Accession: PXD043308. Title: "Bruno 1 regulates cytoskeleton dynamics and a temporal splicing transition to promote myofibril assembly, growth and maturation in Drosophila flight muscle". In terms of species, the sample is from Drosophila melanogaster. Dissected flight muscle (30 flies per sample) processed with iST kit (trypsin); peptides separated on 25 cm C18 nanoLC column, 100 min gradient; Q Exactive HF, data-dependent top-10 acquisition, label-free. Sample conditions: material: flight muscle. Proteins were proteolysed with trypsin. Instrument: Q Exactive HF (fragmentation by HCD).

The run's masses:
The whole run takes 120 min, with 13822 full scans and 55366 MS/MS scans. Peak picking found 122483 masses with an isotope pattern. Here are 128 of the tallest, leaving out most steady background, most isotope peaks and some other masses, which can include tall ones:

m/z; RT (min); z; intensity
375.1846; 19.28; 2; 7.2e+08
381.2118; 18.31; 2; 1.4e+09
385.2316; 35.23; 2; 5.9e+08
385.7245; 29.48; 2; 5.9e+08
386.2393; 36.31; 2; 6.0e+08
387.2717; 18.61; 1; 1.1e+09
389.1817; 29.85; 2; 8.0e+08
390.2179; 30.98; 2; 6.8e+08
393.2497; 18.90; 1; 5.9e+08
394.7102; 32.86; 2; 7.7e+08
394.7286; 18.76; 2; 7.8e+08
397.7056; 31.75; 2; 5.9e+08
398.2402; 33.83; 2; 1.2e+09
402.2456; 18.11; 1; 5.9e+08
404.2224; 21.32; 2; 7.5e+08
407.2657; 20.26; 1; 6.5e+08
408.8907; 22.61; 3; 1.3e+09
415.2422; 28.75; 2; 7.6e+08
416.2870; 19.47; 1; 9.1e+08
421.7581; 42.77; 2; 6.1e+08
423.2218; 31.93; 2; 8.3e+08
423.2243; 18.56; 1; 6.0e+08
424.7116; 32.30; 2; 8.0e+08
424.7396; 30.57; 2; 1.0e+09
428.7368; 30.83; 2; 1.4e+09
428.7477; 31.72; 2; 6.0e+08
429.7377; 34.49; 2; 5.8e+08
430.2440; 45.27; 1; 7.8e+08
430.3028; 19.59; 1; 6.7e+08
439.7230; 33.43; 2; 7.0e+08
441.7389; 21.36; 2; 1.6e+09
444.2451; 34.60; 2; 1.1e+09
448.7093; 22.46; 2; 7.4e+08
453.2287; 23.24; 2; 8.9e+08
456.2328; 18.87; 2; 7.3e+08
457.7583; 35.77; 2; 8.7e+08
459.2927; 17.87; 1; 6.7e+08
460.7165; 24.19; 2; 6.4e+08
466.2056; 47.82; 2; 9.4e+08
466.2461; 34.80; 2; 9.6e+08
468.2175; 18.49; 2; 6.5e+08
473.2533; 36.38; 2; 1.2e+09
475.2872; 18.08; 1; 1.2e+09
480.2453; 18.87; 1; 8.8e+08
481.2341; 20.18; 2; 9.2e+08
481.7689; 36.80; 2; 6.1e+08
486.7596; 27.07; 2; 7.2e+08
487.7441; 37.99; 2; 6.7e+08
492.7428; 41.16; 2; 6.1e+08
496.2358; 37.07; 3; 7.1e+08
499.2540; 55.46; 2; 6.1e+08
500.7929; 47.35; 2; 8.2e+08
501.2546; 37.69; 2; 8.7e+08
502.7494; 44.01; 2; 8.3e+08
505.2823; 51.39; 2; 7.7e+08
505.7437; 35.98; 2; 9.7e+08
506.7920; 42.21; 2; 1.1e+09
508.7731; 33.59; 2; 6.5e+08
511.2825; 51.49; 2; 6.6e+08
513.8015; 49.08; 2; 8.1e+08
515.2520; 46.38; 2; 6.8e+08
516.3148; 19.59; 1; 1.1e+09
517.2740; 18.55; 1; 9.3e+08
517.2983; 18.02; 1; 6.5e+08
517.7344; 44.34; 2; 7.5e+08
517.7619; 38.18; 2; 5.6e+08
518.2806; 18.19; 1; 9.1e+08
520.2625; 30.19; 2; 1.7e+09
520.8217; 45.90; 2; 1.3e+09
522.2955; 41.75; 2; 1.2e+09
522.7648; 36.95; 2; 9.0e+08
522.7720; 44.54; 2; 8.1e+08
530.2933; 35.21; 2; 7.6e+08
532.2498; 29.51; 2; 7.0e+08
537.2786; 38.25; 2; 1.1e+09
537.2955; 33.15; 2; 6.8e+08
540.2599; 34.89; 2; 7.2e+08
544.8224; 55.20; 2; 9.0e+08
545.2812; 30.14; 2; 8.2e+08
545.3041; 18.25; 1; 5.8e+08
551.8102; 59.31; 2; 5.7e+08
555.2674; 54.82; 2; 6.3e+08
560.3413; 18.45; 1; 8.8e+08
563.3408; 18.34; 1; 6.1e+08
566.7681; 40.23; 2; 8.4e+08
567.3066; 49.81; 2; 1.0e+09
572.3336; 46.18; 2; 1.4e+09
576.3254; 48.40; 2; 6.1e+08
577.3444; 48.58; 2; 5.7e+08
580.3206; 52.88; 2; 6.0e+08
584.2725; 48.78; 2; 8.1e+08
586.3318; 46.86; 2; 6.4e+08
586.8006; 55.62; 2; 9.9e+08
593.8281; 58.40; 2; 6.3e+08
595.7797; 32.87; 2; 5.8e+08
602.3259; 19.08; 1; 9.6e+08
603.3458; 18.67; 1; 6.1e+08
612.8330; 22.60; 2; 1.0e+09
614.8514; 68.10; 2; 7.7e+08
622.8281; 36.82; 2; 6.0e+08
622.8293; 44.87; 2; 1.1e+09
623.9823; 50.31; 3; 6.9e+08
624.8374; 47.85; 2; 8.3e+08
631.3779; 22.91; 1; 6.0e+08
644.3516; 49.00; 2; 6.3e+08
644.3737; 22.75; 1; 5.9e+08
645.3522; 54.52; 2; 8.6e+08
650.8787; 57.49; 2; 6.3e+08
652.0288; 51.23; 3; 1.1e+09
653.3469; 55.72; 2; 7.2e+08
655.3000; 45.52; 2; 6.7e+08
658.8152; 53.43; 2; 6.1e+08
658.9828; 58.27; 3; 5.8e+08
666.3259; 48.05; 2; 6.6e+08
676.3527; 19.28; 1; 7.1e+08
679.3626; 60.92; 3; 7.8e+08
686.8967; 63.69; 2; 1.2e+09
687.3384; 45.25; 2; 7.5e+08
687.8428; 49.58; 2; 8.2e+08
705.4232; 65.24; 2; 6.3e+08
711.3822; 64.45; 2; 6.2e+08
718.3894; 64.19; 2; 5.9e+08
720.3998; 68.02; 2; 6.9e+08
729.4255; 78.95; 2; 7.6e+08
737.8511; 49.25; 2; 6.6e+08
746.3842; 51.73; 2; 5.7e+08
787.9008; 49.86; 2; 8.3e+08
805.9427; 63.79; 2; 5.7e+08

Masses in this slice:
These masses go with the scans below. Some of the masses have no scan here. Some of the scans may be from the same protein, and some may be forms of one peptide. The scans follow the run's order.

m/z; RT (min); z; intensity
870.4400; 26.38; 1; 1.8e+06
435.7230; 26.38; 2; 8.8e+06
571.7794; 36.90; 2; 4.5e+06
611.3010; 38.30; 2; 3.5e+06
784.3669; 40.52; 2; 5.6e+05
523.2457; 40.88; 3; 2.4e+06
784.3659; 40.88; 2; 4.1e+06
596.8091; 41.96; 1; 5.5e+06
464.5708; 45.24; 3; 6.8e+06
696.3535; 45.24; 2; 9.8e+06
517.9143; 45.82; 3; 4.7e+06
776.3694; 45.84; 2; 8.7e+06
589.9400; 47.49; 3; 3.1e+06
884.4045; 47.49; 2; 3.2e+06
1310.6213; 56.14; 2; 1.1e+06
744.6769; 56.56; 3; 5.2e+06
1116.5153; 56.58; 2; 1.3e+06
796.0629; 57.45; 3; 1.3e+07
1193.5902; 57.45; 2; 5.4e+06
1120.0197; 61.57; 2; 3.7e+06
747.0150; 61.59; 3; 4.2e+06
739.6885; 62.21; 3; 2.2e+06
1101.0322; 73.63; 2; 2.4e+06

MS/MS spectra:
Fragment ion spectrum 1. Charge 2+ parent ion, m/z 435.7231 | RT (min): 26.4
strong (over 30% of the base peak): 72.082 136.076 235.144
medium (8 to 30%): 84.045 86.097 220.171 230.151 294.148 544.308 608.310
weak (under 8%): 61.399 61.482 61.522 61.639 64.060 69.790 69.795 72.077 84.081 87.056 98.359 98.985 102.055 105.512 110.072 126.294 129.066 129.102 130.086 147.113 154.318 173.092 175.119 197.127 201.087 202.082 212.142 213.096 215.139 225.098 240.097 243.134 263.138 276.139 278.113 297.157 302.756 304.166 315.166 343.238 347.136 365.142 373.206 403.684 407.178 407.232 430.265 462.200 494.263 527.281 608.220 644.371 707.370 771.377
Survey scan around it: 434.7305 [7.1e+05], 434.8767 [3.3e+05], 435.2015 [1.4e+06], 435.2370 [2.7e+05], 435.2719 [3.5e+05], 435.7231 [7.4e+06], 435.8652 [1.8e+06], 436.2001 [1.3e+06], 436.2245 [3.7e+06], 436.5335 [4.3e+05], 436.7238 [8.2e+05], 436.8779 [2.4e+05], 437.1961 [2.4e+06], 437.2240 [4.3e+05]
ID: VYNSIM(+15.99)K, 0.99
From: Actin, indirect flight muscle (Act88F, P83967) (or a close relative)
What each peak is: 147.11 -> y(1); 294.15 -> y(2); 407.23 -> y(3); 494.26 -> y(4); 608.31 -> y(5); 771.38 -> y(6); 263.14 -> b(2); 129.10 -> y(1)-H2O; 130.09 -> y(1)-NH3; 230.15 -> y(2)-CH4SO; 276.14 -> y(2)-H2O; 430.27 -> y(4)-CH4SO; 544.31 -> y(5)-CH4SO; 707.37 -> y(6)-CH4SO; 235.14 -> a(2); 202.08 -> internal NS; 278.11 -> internal YN; 297.16 -> internal NSI-H2O; 315.17 -> internal NSI; 347.14 -> internal YNS-H2O; 365.14 -> internal YNS; 462.20 -> internal NSIM(+15.99); 72.08 -> V immonium; 84.08 -> K-NH3 immonium; 86.10 -> L/I immonium; 87.06 -> N immonium; 136.08 -> Y immonium

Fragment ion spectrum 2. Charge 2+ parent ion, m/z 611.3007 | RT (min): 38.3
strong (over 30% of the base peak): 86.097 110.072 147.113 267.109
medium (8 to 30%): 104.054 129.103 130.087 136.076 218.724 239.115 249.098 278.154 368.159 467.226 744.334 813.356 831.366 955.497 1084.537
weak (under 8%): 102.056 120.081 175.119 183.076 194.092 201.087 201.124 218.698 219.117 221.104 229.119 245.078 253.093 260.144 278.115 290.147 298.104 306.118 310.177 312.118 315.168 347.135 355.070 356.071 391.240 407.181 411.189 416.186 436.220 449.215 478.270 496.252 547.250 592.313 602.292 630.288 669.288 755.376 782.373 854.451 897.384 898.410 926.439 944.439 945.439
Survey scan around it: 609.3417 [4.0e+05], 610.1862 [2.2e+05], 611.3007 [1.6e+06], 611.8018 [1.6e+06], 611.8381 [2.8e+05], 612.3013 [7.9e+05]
ID: HETVYNSIMK, 0.99
From: Actin, indirect flight muscle (Act88F, P83967) (or a close relative)
What each peak is: 147.11 -> y(1); 278.15 -> y(2); 391.24 -> y(3); 478.27 -> y(4); 592.31 -> y(5); 755.38 -> y(6); 854.45 -> y(7); 955.50 -> y(8); 1084.54 -> y(9); 267.11 -> b(2); 368.16 -> b(3); 467.23 -> b(4); 630.29 -> b(5); 744.33 -> b(6); 831.37 -> b(7); 416.19 -> b(7)++; 129.10 -> y(1)-H2O; 130.09 -> y(1)-NH3; 260.14 -> y(2)-H2O; 249.10 -> b(2)-H2O; 449.22 -> b(4)-H2O; 813.36 -> b(7)-H2O; 407.18 -> b(7)-H2O++; 926.44 -> b(8)-H2O; 239.12 -> a(2); 602.29 -> p-H2O++; 201.12 -> internal TV; 278.12 -> internal YN; 315.17 -> internal NSI; 86.10 -> L/I immonium; 102.06 -> E immonium; 104.05 -> M immonium; 110.07 -> H immonium; 136.08 -> Y immonium

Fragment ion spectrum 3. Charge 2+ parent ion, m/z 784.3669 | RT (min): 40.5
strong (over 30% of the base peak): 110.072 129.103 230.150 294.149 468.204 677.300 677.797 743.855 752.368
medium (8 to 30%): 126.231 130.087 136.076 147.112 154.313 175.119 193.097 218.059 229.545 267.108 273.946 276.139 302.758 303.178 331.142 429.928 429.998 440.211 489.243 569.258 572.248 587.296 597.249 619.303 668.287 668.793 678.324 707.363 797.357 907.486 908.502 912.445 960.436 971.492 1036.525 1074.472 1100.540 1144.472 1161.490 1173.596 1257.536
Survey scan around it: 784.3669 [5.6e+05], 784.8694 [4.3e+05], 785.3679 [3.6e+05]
Compared with scan 1, this peptide measures about 697.29 Da heavier. Recurring here: scan 1's y(1) and y(2). Moved by the same mass: that scan's b(2) to 960.44 (b(8) here).
ID: C(+57.02)GIHETVYNSIM(+15.99)K, 0.99
From: Actin, indirect flight muscle (Act88F, P83967) (or a close relative)
What each peak is: 147.11 -> y(1); 294.15 -> y(2); 971.49 -> y(8); 1100.54 -> y(9); 619.30 -> y(10)++; 218.06 -> b(2); 331.14 -> b(3); 468.20 -> b(4); 597.25 -> b(5); 797.36 -> b(7); 960.44 -> b(8); 1074.47 -> b(9); 1161.49 -> b(10); 129.10 -> y(1)-H2O; 130.09 -> y(1)-NH3; 230.15 -> y(2)-CH4SO; 276.14 -> y(2)-H2O; 907.49 -> y(8)-CH4SO; 1173.60 -> y(10)-CH4SO; 587.30 -> y(10)-CH4SO++; 1144.47 -> b(10)-NH3; 572.25 -> b(10)-H2O++; 1257.54 -> b(11)-NH3; 440.21 -> a(4); 752.37 -> p-CH4SO++; 110.07 -> H immonium; 136.08 -> Y immonium

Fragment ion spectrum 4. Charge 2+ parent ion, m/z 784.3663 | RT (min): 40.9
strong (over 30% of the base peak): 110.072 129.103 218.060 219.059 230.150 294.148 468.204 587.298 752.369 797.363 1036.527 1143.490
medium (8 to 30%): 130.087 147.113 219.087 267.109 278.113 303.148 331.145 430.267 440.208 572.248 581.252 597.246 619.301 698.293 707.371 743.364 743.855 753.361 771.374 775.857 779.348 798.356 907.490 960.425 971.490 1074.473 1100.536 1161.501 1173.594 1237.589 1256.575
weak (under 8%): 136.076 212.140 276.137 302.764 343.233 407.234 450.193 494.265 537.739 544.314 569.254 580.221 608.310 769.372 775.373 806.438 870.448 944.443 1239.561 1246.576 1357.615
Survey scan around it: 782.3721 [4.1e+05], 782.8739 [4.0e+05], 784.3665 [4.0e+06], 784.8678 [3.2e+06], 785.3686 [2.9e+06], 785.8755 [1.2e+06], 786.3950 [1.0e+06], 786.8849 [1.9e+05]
The same precursor as scan 3 and at about the same time. The peaks in common include scan 3's b(8), b(9), b(10), y(1), y(2), y(8), y(9) and y(10)++.
ID: C(+57.02)GIHETVYNSIM(+15.99)K, 0.99
From: Actin, indirect flight muscle (Act88F, P83967) (or a close relative)
What each peak is: 147.11 -> y(1); 294.15 -> y(2); 407.23 -> y(3); 494.27 -> y(4); 608.31 -> y(5); 771.37 -> y(6); 870.45 -> y(7); 971.49 -> y(8); 1100.54 -> y(9); 1237.59 -> y(10); 619.30 -> y(10)++; 218.06 -> b(2); 331.15 -> b(3); 468.20 -> b(4); 597.25 -> b(5); 698.29 -> b(6); 797.36 -> b(7); 960.43 -> b(8); 1074.47 -> b(9); 537.74 -> b(9)++; 1161.50 -> b(10); 581.25 -> b(10)++; 129.10 -> y(1)-H2O; 130.09 -> y(1)-NH3; 230.15 -> y(2)-CH4SO; 276.14 -> y(2)-H2O; 343.23 -> y(3)-CH4SO; 430.27 -> y(4)-CH4SO; 544.31 -> y(5)-CH4SO; 707.37 -> y(6)-CH4SO; 753.36 -> y(6)-H2O; 806.44 -> y(7)-CH4SO; 907.49 -> y(8)-CH4SO; 1036.53 -> y(9)-CH4SO; 1173.59 -> y(10)-CH4SO; 587.30 -> y(10)-CH4SO++; 450.19 -> b(4)-H2O; 779.35 -> b(7)-H2O; 1143.49 -> b(10)-H2O; 572.25 -> b(10)-H2O++; 1256.58 -> b(11)-H2O; 1357.62 -> b(12)-CH4SO; 303.15 -> a(3); 440.21 -> a(4); 569.25 -> a(5); 769.37 -> a(7); 752.37 -> p-CH4SO++; 775.86 -> p-NH3++; 267.11 -> internal HE; 278.11 -> internal YN; 110.07 -> H immonium; 136.08 -> Y immonium

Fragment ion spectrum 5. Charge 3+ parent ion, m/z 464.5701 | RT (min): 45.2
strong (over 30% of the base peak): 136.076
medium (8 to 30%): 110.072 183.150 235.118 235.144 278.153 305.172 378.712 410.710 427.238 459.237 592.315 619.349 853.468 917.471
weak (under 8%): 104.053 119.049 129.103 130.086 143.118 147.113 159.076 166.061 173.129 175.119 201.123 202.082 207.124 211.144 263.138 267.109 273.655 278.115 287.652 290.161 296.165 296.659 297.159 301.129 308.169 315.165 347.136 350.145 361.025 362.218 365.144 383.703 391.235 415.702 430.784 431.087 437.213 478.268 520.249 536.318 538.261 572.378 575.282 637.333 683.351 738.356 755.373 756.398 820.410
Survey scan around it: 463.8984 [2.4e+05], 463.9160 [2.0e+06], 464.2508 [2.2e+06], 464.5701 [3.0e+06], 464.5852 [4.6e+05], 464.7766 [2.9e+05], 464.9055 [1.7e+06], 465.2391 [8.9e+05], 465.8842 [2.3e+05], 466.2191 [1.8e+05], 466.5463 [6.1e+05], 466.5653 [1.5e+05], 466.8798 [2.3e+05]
Against scan 2, the neutral mass is about 170.10 Da heavier. The peaks in common include scan 2's y(1), y(2), y(3), y(4), y(5) and y(6). Moved by the same mass: that scan's b(2) to 437.21 (b(4) here), b(3) to 538.26 (b(5) here), b(4) to 637.33 (b(6) here).
ID: GIHETVYNSIMK, 0.99
From: Actin, indirect flight muscle (Act88F, P83967) (or a close relative)
What each peak is: 147.11 -> y(1); 278.15 -> y(2); 391.24 -> y(3); 478.27 -> y(4); 592.32 -> y(5); 296.66 -> y(5)++; 755.37 -> y(6); 308.17 -> b(3); 437.21 -> b(4); 538.26 -> b(5); 637.33 -> b(6); 129.10 -> y(1)-H2O; 130.09 -> y(1)-NH3; 575.28 -> y(5)-NH3; 287.65 -> y(5)-H2O++; 738.36 -> y(6)-NH3; 290.16 -> b(3)-H2O; 520.25 -> b(5)-H2O; 143.12 -> a(2); 173.13 -> internal TV-CO; 201.12 -> internal TV; 202.08 -> internal NS; 235.14 -> internal VY-CO; 263.14 -> internal VY; 267.11 -> internal HE; 278.12 -> internal YN; 315.17 -> internal NSI; 347.14 -> internal YNS-H2O; 365.14 -> internal YNS; 104.05 -> M immonium; 110.07 -> H immonium; 136.08 -> Y immonium

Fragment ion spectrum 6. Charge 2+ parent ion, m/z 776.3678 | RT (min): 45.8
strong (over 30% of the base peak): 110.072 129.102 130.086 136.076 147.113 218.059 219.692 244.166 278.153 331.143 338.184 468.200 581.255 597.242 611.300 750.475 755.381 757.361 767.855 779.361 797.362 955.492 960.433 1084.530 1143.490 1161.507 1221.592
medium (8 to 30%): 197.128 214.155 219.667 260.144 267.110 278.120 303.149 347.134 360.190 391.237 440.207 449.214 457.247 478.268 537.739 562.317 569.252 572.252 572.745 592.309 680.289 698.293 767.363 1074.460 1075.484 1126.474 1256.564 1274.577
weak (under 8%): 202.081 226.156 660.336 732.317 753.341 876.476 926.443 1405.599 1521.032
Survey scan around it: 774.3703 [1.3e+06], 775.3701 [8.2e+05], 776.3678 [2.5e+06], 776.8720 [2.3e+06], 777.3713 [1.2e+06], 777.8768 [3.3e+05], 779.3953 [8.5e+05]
Compared with scan 4, the neutral mass is about 16.00 Da lighter. The peaks in common include that scan's b(6), b(7), b(8), b(9), b(9)++, b(10), b(10)++ and y(1). Shifted by that mass: scan 4's y(2) to 278.15, y(3) to 391.24, y(4) to 478.27, y(5) to 592.31, y(6) to 755.38.
ID: C(+57.02)GIHETVYNSIMK, 0.99
From: Actin, indirect flight muscle (Act88F, P83967) (or a close relative)
What each peak is: 147.11 -> y(1); 278.15 -> y(2); 391.24 -> y(3); 478.27 -> y(4); 592.31 -> y(5); 755.38 -> y(6); 955.49 -> y(8); 1084.53 -> y(9); 1221.59 -> y(10); 611.30 -> y(10)++; 218.06 -> b(2); 331.14 -> b(3); 468.20 -> b(4); 597.24 -> b(5); 698.29 -> b(6); 797.36 -> b(7); 960.43 -> b(8); 1074.46 -> b(9); 537.74 -> b(9)++; 1161.51 -> b(10); 581.26 -> b(10)++; 1274.58 -> b(11); 1405.60 -> b(12); 129.10 -> y(1)-H2O; 130.09 -> y(1)-NH3; 260.14 -> y(2)-H2O; 680.29 -> b(6)-H2O; 779.36 -> b(7)-H2O; 1143.49 -> b(10)-H2O; 572.25 -> b(10)-H2O++; 572.75 -> b(10)-NH3++; 1256.56 -> b(11)-H2O; 303.15 -> a(3); 440.21 -> a(4); 569.25 -> a(5); 767.36 -> p-H2O++; 767.86 -> p-NH3++; 202.08 -> internal NS; 267.11 -> internal HE; 110.07 -> H immonium; 136.08 -> Y immonium

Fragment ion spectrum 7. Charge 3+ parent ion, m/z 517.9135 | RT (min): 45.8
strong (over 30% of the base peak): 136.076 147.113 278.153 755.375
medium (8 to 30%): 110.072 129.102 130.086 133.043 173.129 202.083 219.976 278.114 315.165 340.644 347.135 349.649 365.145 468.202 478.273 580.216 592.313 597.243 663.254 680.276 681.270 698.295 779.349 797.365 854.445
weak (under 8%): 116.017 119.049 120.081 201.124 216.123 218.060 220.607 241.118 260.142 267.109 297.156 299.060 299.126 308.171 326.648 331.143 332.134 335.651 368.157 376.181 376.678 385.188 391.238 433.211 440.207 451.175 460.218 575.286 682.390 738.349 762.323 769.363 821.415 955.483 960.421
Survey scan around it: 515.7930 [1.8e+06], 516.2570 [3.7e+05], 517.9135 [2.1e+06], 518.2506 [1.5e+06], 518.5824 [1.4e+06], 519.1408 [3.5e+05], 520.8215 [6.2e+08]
The same neutral mass as scan 6, in a different charge state and at about the same time. The peaks in common include that scan's b(8), y(1), y(2), y(3), y(4), y(5), y(6) and y(8).
ID: C(+57.02)GIHETVYNSIMK, 0.99
From: Actin, indirect flight muscle (Act88F, P83967) (or a close relative)
What each peak is: 147.11 -> y(1); 278.15 -> y(2); 391.24 -> y(3); 478.27 -> y(4); 592.31 -> y(5); 755.38 -> y(6); 854.45 -> y(7); 955.48 -> y(8); 218.06 -> b(2); 331.14 -> b(3); 468.20 -> b(4); 597.24 -> b(5); 299.13 -> b(5)++; 698.30 -> b(6); 349.65 -> b(6)++; 797.37 -> b(7); 960.42 -> b(8); 129.10 -> y(1)-H2O; 130.09 -> y(1)-NH3; 260.14 -> y(2)-H2O; 575.29 -> y(5)-NH3; 738.35 -> y(6)-NH3; 680.28 -> b(6)-H2O; 340.64 -> b(6)-H2O++; 779.35 -> b(7)-H2O; 133.04 -> a(1); 440.21 -> a(4); 769.36 -> a(7); 173.13 -> internal TV-CO; 201.12 -> internal TV; 202.08 -> internal NS; 267.11 -> internal HE; 278.11 -> internal YN; 297.16 -> internal NSI-H2O; 308.17 -> internal GIH; 315.17 -> internal NSI; 347.14 -> internal YNS-H2O; 365.15 -> internal YNS; 368.16 -> internal HET; 110.07 -> H immonium; 136.08 -> Y immonium

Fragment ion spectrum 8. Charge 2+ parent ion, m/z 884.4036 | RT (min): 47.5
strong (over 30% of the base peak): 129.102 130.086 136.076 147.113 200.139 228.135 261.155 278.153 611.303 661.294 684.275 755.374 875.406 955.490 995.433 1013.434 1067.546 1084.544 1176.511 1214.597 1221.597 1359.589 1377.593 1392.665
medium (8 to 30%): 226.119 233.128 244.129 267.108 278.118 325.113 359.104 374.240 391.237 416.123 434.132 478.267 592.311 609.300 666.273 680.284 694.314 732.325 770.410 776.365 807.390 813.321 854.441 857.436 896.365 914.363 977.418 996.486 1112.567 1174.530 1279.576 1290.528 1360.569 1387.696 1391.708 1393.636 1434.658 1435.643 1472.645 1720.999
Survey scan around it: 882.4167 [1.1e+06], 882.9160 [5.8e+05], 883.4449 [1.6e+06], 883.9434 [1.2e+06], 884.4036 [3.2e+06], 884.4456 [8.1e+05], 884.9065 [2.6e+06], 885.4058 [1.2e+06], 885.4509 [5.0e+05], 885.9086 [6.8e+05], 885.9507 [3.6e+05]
Against scan 6, this peptide measures about 216.07 Da heavier. The peaks in common include scan 6's y(3), y(4), y(5), y(6), y(8), y(9), y(10) and y(10)++. Shifted by that mass: scan 6's b(2) to 434.13 (b(4) here), b(4) to 684.28 (b(6) here), b(5) to 813.32 (b(7) here), b(6) to 914.36 (b(8) here), b(7) to 1013.43 (b(9) here).
ID: ESC(+57.02)GIHETVYNSIMK, 0.99
From: Actin, indirect flight muscle (Act88F, P83967) (or a close relative)
What each peak is: 147.11 -> y(1); 278.15 -> y(2); 391.24 -> y(3); 478.27 -> y(4); 592.31 -> y(5); 755.37 -> y(6); 854.44 -> y(7); 955.49 -> y(8); 1084.54 -> y(9); 1221.60 -> y(10); 611.30 -> y(10)++; 1391.71 -> y(12); 776.37 -> y(13)++; 434.13 -> b(4); 684.28 -> b(6); 813.32 -> b(7); 914.36 -> b(8); 1013.43 -> b(9); 1176.51 -> b(10); 1290.53 -> b(11); 1377.59 -> b(12); 129.10 -> y(1)-H2O; 130.09 -> y(1)-NH3; 359.10 -> b(3)-H2O; 416.12 -> b(4)-H2O; 666.27 -> b(6)-H2O; 896.37 -> b(8)-H2O; 995.43 -> b(9)-H2O; 1360.57 -> b(12)-NH3; 680.28 -> b(12)-H2O++; 1472.65 -> b(13)-H2O; 875.41 -> p-H2O++; 267.11 -> internal HE; 136.08 -> Y immonium

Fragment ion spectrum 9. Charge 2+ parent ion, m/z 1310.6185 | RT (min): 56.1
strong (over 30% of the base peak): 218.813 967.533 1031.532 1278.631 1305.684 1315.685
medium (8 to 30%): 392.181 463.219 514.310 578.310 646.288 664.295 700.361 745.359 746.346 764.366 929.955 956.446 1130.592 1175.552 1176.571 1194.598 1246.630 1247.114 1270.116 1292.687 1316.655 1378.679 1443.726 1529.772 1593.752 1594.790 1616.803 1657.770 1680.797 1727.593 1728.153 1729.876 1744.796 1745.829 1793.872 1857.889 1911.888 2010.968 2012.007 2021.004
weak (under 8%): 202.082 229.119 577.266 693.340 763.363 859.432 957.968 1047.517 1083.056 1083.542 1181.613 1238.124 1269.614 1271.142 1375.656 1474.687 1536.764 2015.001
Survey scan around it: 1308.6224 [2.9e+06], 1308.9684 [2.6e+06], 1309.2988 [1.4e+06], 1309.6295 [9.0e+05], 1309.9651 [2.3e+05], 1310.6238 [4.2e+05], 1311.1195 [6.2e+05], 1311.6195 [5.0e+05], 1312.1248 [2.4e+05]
ID: DLYANSVLSGGTTM(+15.99)YPGIADRM(+15.99)QK, 0.99
From: Actin, indirect flight muscle (Act88F, P83967)
What each peak is: 578.31 -> y(4); 693.34 -> y(5); 764.37 -> y(6); 1031.53 -> y(9); 1194.60 -> y(10); 1657.77 -> y(15); 1744.80 -> y(16); 1857.89 -> y(17); 229.12 -> b(2); 392.18 -> b(3); 463.22 -> b(4); 577.27 -> b(5); 664.30 -> b(6); 763.36 -> b(7); 514.31 -> y(4)-CH4SO; 967.53 -> y(9)-CH4SO; 1130.59 -> y(10)-CH4SO; 1176.57 -> y(10)-H2O; 1378.68 -> y(12)-CH4SO; 1680.80 -> y(16)-CH4SO; 646.29 -> b(6)-H2O; 745.36 -> b(7)-H2O; 859.43 -> b(8)-NH3; 1278.63 -> p-CH4SO++; 202.08 -> internal SGG

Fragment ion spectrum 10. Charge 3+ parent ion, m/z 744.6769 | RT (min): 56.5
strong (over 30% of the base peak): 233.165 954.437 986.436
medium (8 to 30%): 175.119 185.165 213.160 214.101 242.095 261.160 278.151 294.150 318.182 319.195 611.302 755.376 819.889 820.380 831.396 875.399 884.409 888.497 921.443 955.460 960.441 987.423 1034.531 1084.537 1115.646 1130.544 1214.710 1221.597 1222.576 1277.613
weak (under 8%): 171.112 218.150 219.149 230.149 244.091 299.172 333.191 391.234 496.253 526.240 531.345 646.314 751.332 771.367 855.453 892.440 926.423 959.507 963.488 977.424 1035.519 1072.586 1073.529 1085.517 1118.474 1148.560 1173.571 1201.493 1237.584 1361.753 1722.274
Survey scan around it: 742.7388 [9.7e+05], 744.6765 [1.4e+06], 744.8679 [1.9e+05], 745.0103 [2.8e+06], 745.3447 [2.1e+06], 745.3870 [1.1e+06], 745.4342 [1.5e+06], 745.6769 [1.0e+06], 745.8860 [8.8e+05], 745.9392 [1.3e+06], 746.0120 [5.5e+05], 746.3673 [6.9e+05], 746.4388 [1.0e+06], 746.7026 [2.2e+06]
Relative to scan 8, this peptide measures about 464.22 Da heavier. Recurring here: scan 8's y(2), y(3), y(6), y(9), y(10) and y(10)++.
ID: FLGM(+15.99)ESC(+57.02)GIHETVYNSIMK, 0.99
From: Actin, indirect flight muscle (Act88F, P83967) (or a close relative)
What each peak is: 278.15 -> y(2); 391.23 -> y(3); 755.38 -> y(6); 1084.54 -> y(9); 1221.60 -> y(10); 611.30 -> y(10)++; 819.89 -> y(14)++; 884.41 -> y(15)++; 986.44 -> y(17)++; 261.16 -> b(2); 318.18 -> b(3); 875.40 -> y(15)-H2O++; 954.44 -> y(17)-CH4SO++; 977.42 -> y(17)-H2O++; 233.17 -> a(2)

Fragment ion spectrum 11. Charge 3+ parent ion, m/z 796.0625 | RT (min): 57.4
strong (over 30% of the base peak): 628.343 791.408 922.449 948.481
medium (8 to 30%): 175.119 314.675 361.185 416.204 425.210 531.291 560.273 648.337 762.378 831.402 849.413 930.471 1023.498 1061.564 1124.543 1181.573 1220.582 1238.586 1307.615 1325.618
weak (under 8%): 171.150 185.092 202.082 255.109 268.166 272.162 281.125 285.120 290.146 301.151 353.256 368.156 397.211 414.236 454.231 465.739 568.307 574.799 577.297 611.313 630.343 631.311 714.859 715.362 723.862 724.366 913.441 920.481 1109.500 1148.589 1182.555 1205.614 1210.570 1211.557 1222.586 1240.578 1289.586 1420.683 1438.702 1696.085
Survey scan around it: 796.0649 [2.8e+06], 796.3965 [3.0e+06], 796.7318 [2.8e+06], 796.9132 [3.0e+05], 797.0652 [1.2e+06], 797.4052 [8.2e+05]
ID: (+57.02)-KDLYANSVLSGGTTMYPGIADR, 0.45; else K(+57.02)DLYANSVLSGGTTMYPGIADR, 0.25
Localization is not certain.
From: Actin, indirect flight muscle (Act88F, P83967), if the peptide is right
What each peak is under the best match: 175.12 -> y(1); 290.15 -> y(2); 361.19 -> y(3); 531.29 -> y(5); 628.34 -> y(6); 314.68 -> y(6)++; 791.41 -> y(7); 922.45 -> y(8); 1023.50 -> y(9); 1124.54 -> y(10); 1181.57 -> y(11); 1238.59 -> y(12); 1325.62 -> y(13); 1438.70 -> y(14); 301.15 -> b(2); 414.24 -> b(3); 577.30 -> b(4); 648.34 -> b(5); 762.38 -> b(6); 849.41 -> b(7); 425.21 -> b(7)++; 948.48 -> b(8); 1061.56 -> b(9); 1148.59 -> b(10); 574.80 -> b(10)++; 1205.61 -> b(11); 611.31 -> y(6)-NH3; 1220.58 -> y(12)-H2O; 1307.62 -> y(13)-H2O; 1420.68 -> y(14)-H2O; 397.21 -> b(3)-NH3; 560.27 -> b(4)-NH3; 631.31 -> b(5)-NH3; 831.40 -> b(7)-H2O; 416.20 -> b(7)-H2O++; 930.47 -> b(8)-H2O; 465.74 -> b(8)-H2O++; 723.86 -> b(14)-H2O++; 724.37 -> b(14)-NH3++; 920.48 -> a(8); 202.08 -> internal NS; 268.17 -> internal PGI; 454.23 -> internal PGIAD

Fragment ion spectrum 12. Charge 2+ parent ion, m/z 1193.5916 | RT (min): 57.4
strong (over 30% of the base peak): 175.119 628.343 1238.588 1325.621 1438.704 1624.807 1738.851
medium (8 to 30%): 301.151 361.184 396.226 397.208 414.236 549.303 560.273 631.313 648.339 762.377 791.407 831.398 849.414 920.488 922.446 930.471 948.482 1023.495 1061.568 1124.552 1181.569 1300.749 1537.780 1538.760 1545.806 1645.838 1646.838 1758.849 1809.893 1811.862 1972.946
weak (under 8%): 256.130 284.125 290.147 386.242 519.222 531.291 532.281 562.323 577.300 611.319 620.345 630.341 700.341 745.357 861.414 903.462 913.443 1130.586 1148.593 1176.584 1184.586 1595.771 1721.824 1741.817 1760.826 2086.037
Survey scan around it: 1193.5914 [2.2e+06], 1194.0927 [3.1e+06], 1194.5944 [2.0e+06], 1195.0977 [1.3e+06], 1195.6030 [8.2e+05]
ID: (+57.02)-KDLYANSVLSGGTTMYPGIADR, 0.70
From: Actin, indirect flight muscle (Act88F, P83967), if the peptide is right
What each peak is: 175.12 -> y(1); 290.15 -> y(2); 361.18 -> y(3); 531.29 -> y(5); 628.34 -> y(6); 791.41 -> y(7); 922.45 -> y(8); 1023.50 -> y(9); 1124.55 -> y(10); 1181.57 -> y(11); 1238.59 -> y(12); 1325.62 -> y(13); 1438.70 -> y(14); 1537.78 -> y(15); 1624.81 -> y(16); 1738.85 -> y(17); 1809.89 -> y(18); 1972.95 -> y(19); 2086.04 -> y(20); 301.15 -> b(2); 414.24 -> b(3); 577.30 -> b(4); 648.34 -> b(5); 762.38 -> b(6); 849.41 -> b(7); 948.48 -> b(8); 1061.57 -> b(9); 1148.59 -> b(10); 1595.77 -> b(15); 1758.85 -> b(16); 611.32 -> y(6)-NH3; 1721.82 -> y(17)-NH3; 861.41 -> y(17)-NH3++; 284.13 -> b(2)-NH3; 396.23 -> b(3)-H2O; 397.21 -> b(3)-NH3; 560.27 -> b(4)-NH3; 631.31 -> b(5)-NH3; 745.36 -> b(6)-NH3; 831.40 -> b(7)-H2O; 930.47 -> b(8)-H2O; 1130.59 -> b(10)-H2O; 1741.82 -> b(16)-NH3; 386.24 -> a(3); 549.30 -> a(4); 620.35 -> a(5); 920.49 -> a(8); 1184.59 -> p-H2O++

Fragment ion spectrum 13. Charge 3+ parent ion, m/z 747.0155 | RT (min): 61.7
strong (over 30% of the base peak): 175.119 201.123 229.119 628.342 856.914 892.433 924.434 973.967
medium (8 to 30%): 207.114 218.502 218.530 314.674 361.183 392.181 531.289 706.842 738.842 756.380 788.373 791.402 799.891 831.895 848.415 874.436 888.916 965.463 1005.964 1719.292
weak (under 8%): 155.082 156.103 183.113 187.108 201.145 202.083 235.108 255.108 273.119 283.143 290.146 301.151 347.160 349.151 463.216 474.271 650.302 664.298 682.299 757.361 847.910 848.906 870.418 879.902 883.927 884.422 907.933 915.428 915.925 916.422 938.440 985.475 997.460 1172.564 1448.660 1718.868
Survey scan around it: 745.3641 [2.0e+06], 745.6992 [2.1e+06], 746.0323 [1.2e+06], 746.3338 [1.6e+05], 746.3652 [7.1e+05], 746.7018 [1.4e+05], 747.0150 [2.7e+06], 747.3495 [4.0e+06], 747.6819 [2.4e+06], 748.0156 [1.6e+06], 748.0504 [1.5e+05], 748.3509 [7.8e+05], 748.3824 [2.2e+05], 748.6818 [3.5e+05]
ID: no reliable match

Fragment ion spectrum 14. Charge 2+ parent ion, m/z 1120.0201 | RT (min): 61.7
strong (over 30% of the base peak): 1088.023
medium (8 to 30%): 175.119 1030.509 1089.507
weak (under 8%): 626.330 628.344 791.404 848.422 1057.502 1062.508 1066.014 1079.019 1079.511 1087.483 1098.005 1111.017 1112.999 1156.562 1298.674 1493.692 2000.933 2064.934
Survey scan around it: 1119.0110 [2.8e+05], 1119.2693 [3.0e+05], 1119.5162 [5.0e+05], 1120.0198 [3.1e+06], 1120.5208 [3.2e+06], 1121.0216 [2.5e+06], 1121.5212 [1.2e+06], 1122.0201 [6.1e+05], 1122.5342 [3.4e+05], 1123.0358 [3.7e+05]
ID: DLYANSVLSGGTTM(+15.99)YPGIADR plus a sodium ion in place of a proton (+21.982 Da), site not determined, 0.40
From: Actin, indirect flight muscle (Act88F, P83967), if the peptide is right
What each peak is: 175.12 -> y(1); 628.34 -> y(6); 791.40 -> y(7); 2064.93 -> b(20); 2000.93 -> b(20)-CH4SO; 1088.02 -> p-CH4SO++; 1111.02 -> p-H2O++

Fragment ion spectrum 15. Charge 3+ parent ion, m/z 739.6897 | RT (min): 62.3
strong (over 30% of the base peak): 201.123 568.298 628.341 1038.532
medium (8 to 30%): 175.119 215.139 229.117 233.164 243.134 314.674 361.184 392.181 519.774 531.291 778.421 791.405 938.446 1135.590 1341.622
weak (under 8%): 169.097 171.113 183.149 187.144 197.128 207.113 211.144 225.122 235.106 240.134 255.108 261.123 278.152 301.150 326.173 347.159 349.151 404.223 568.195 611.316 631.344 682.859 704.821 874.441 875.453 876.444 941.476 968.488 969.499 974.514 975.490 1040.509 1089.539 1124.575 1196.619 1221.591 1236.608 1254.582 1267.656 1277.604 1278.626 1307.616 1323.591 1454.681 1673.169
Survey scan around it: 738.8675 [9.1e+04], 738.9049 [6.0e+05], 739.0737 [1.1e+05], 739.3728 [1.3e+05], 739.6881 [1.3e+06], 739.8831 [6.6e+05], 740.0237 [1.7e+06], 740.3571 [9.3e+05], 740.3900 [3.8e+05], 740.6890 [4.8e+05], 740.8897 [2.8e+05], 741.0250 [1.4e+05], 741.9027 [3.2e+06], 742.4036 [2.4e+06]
Compared with scan 9, the neutral mass is about 403.18 Da lighter. Shared peaks include that scan's b(2) and b(3). Moved by the same mass: that scan's y(6) to 361.18 (y(3) here), y(9) to 628.34 (y(6) here), y(10) to 791.41 (y(7) here), y(15) to 1254.58 (y(12) here), y(16) to 1341.62 (y(13) here).
ID: DLYANSVLSGGTTM(+15.99)YPGIADR, 0.99
From: Actin, indirect flight muscle (Act88F, P83967)
What each peak is: 175.12 -> y(1); 361.18 -> y(3); 531.29 -> y(5); 628.34 -> y(6); 314.67 -> y(6)++; 791.41 -> y(7); 938.45 -> y(8); 1254.58 -> y(12); 1341.62 -> y(13); 1454.68 -> y(14); 229.12 -> b(2); 392.18 -> b(3); 876.44 -> b(8); 611.32 -> y(6)-NH3; 874.44 -> y(8)-CH4SO; 975.49 -> y(9)-CH4SO; 1277.60 -> y(13)-CH4SO; 1323.59 -> y(13)-H2O; 201.12 -> a(2); 301.15 -> internal NSV; 349.15 -> internal YAN

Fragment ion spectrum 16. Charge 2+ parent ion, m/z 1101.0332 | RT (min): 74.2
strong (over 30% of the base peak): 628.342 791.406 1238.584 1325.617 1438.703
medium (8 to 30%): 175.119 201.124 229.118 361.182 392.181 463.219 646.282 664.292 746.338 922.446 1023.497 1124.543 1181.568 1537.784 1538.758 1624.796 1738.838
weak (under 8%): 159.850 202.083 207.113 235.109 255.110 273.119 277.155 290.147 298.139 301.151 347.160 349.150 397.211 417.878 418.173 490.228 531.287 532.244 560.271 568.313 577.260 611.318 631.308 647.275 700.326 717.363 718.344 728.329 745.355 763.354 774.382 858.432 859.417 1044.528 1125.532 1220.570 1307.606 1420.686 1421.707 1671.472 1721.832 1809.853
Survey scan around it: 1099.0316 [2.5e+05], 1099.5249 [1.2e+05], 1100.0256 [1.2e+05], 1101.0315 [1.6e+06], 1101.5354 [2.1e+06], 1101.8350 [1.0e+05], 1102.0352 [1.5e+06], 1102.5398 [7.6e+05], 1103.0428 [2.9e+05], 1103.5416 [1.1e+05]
Relative to scan 15, this peptide measures about 16.00 Da lighter. Shared peaks include scan 15's b(2), b(3), y(1), y(3), y(5), y(6) and y(7). Moved by the same mass: that scan's y(8) to 922.45, y(12) to 1238.58, y(13) to 1325.62, y(14) to 1438.70.
ID: DLYANSVLSGGTTMYPGIADR, 0.99
From: Actin, indirect flight muscle (Act88F, P83967)
What each peak is: 175.12 -> y(1); 290.15 -> y(2); 361.18 -> y(3); 531.29 -> y(5); 628.34 -> y(6); 791.41 -> y(7); 922.45 -> y(8); 1023.50 -> y(9); 1124.54 -> y(10); 1181.57 -> y(11); 1238.58 -> y(12); 1325.62 -> y(13); 1438.70 -> y(14); 1537.78 -> y(15); 1624.80 -> y(16); 1738.84 -> y(17); 229.12 -> b(2); 392.18 -> b(3); 463.22 -> b(4); 577.26 -> b(5); 664.29 -> b(6); 763.35 -> b(7); 273.12 -> y(2)-NH3; 611.32 -> y(6)-NH3; 774.38 -> y(7)-NH3; 1220.57 -> y(12)-H2O; 1307.61 -> y(13)-H2O; 1420.69 -> y(14)-H2O; 1721.83 -> y(17)-NH3; 646.28 -> b(6)-H2O; 647.28 -> b(6)-NH3; 745.36 -> b(7)-H2O; 746.34 -> b(7)-NH3; 858.43 -> b(8)-H2O; 859.42 -> b(8)-NH3; 201.12 -> a(2); 202.08 -> internal NS; 207.11 -> internal YA-CO; 235.11 -> internal YA; 277.16 -> internal LY; 301.15 -> internal NSV; 349.15 -> internal YAN

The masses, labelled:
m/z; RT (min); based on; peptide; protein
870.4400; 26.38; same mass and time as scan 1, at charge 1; VYNSIM(+15.99)K; Act88F (or a close relative)
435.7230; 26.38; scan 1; VYNSIM(+15.99)K; Act88F (or a close relative)
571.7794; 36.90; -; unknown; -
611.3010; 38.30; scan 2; HETVYNSIMK; Act88F (or a close relative)
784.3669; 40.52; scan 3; C(+57.02)GIHETVYNSIM(+15.99)K; Act88F (or a close relative)
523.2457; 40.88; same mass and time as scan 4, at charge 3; C(+57.02)GIHETVYNSIM(+15.99)K; Act88F (or a close relative)
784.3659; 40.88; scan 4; C(+57.02)GIHETVYNSIM(+15.99)K; Act88F (or a close relative)
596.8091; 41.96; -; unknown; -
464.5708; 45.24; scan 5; GIHETVYNSIMK; Act88F (or a close relative)
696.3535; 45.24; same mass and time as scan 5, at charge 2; GIHETVYNSIMK; Act88F (or a close relative)
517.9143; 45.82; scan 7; C(+57.02)GIHETVYNSIMK; Act88F (or a close relative)
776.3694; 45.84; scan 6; C(+57.02)GIHETVYNSIMK; Act88F (or a close relative)
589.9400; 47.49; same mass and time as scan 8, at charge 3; ESC(+57.02)GIHETVYNSIMK; Act88F (or a close relative)
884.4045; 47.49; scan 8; ESC(+57.02)GIHETVYNSIMK; Act88F (or a close relative)
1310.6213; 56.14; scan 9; DLYANSVLSGGTTM(+15.99)YPGIADRM(+15.99)QK; Act88F
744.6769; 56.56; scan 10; FLGM(+15.99)ESC(+57.02)GIHETVYNSIMK; Act88F (or a close relative)
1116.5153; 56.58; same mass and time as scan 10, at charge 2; FLGM(+15.99)ESC(+57.02)GIHETVYNSIMK; Act88F (or a close relative)
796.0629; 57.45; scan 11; (+57.02)-KDLYANSVLSGGTTMYPGIADR (only a guess); Act88F, if the peptide is right
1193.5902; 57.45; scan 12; (+57.02)-KDLYANSVLSGGTTMYPGIADR (uncertain); Act88F, if the peptide is right
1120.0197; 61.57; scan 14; DLYANSVLSGGTTM(+15.99)YPGIADR + a sodium ion in place of a proton (+21.982 Da) (site open) (only a guess); Act88F, if the peptide is right
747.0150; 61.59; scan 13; unknown; -
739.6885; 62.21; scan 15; DLYANSVLSGGTTM(+15.99)YPGIADR; Act88F
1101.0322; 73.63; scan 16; DLYANSVLSGGTTMYPGIADR; Act88F

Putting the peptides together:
- Scans 1, 2, 3, 4, 5, 6, 7, 8, 9, 10, 15 and 16: 8 peptides of Actin, indirect flight muscle (Act88F, P83967). These scans cover residues 267-285 and 293-316 of its 376 residues. 6 of the peptides could also come from a close relative. Scans 11, 12 and 14 may belong here too.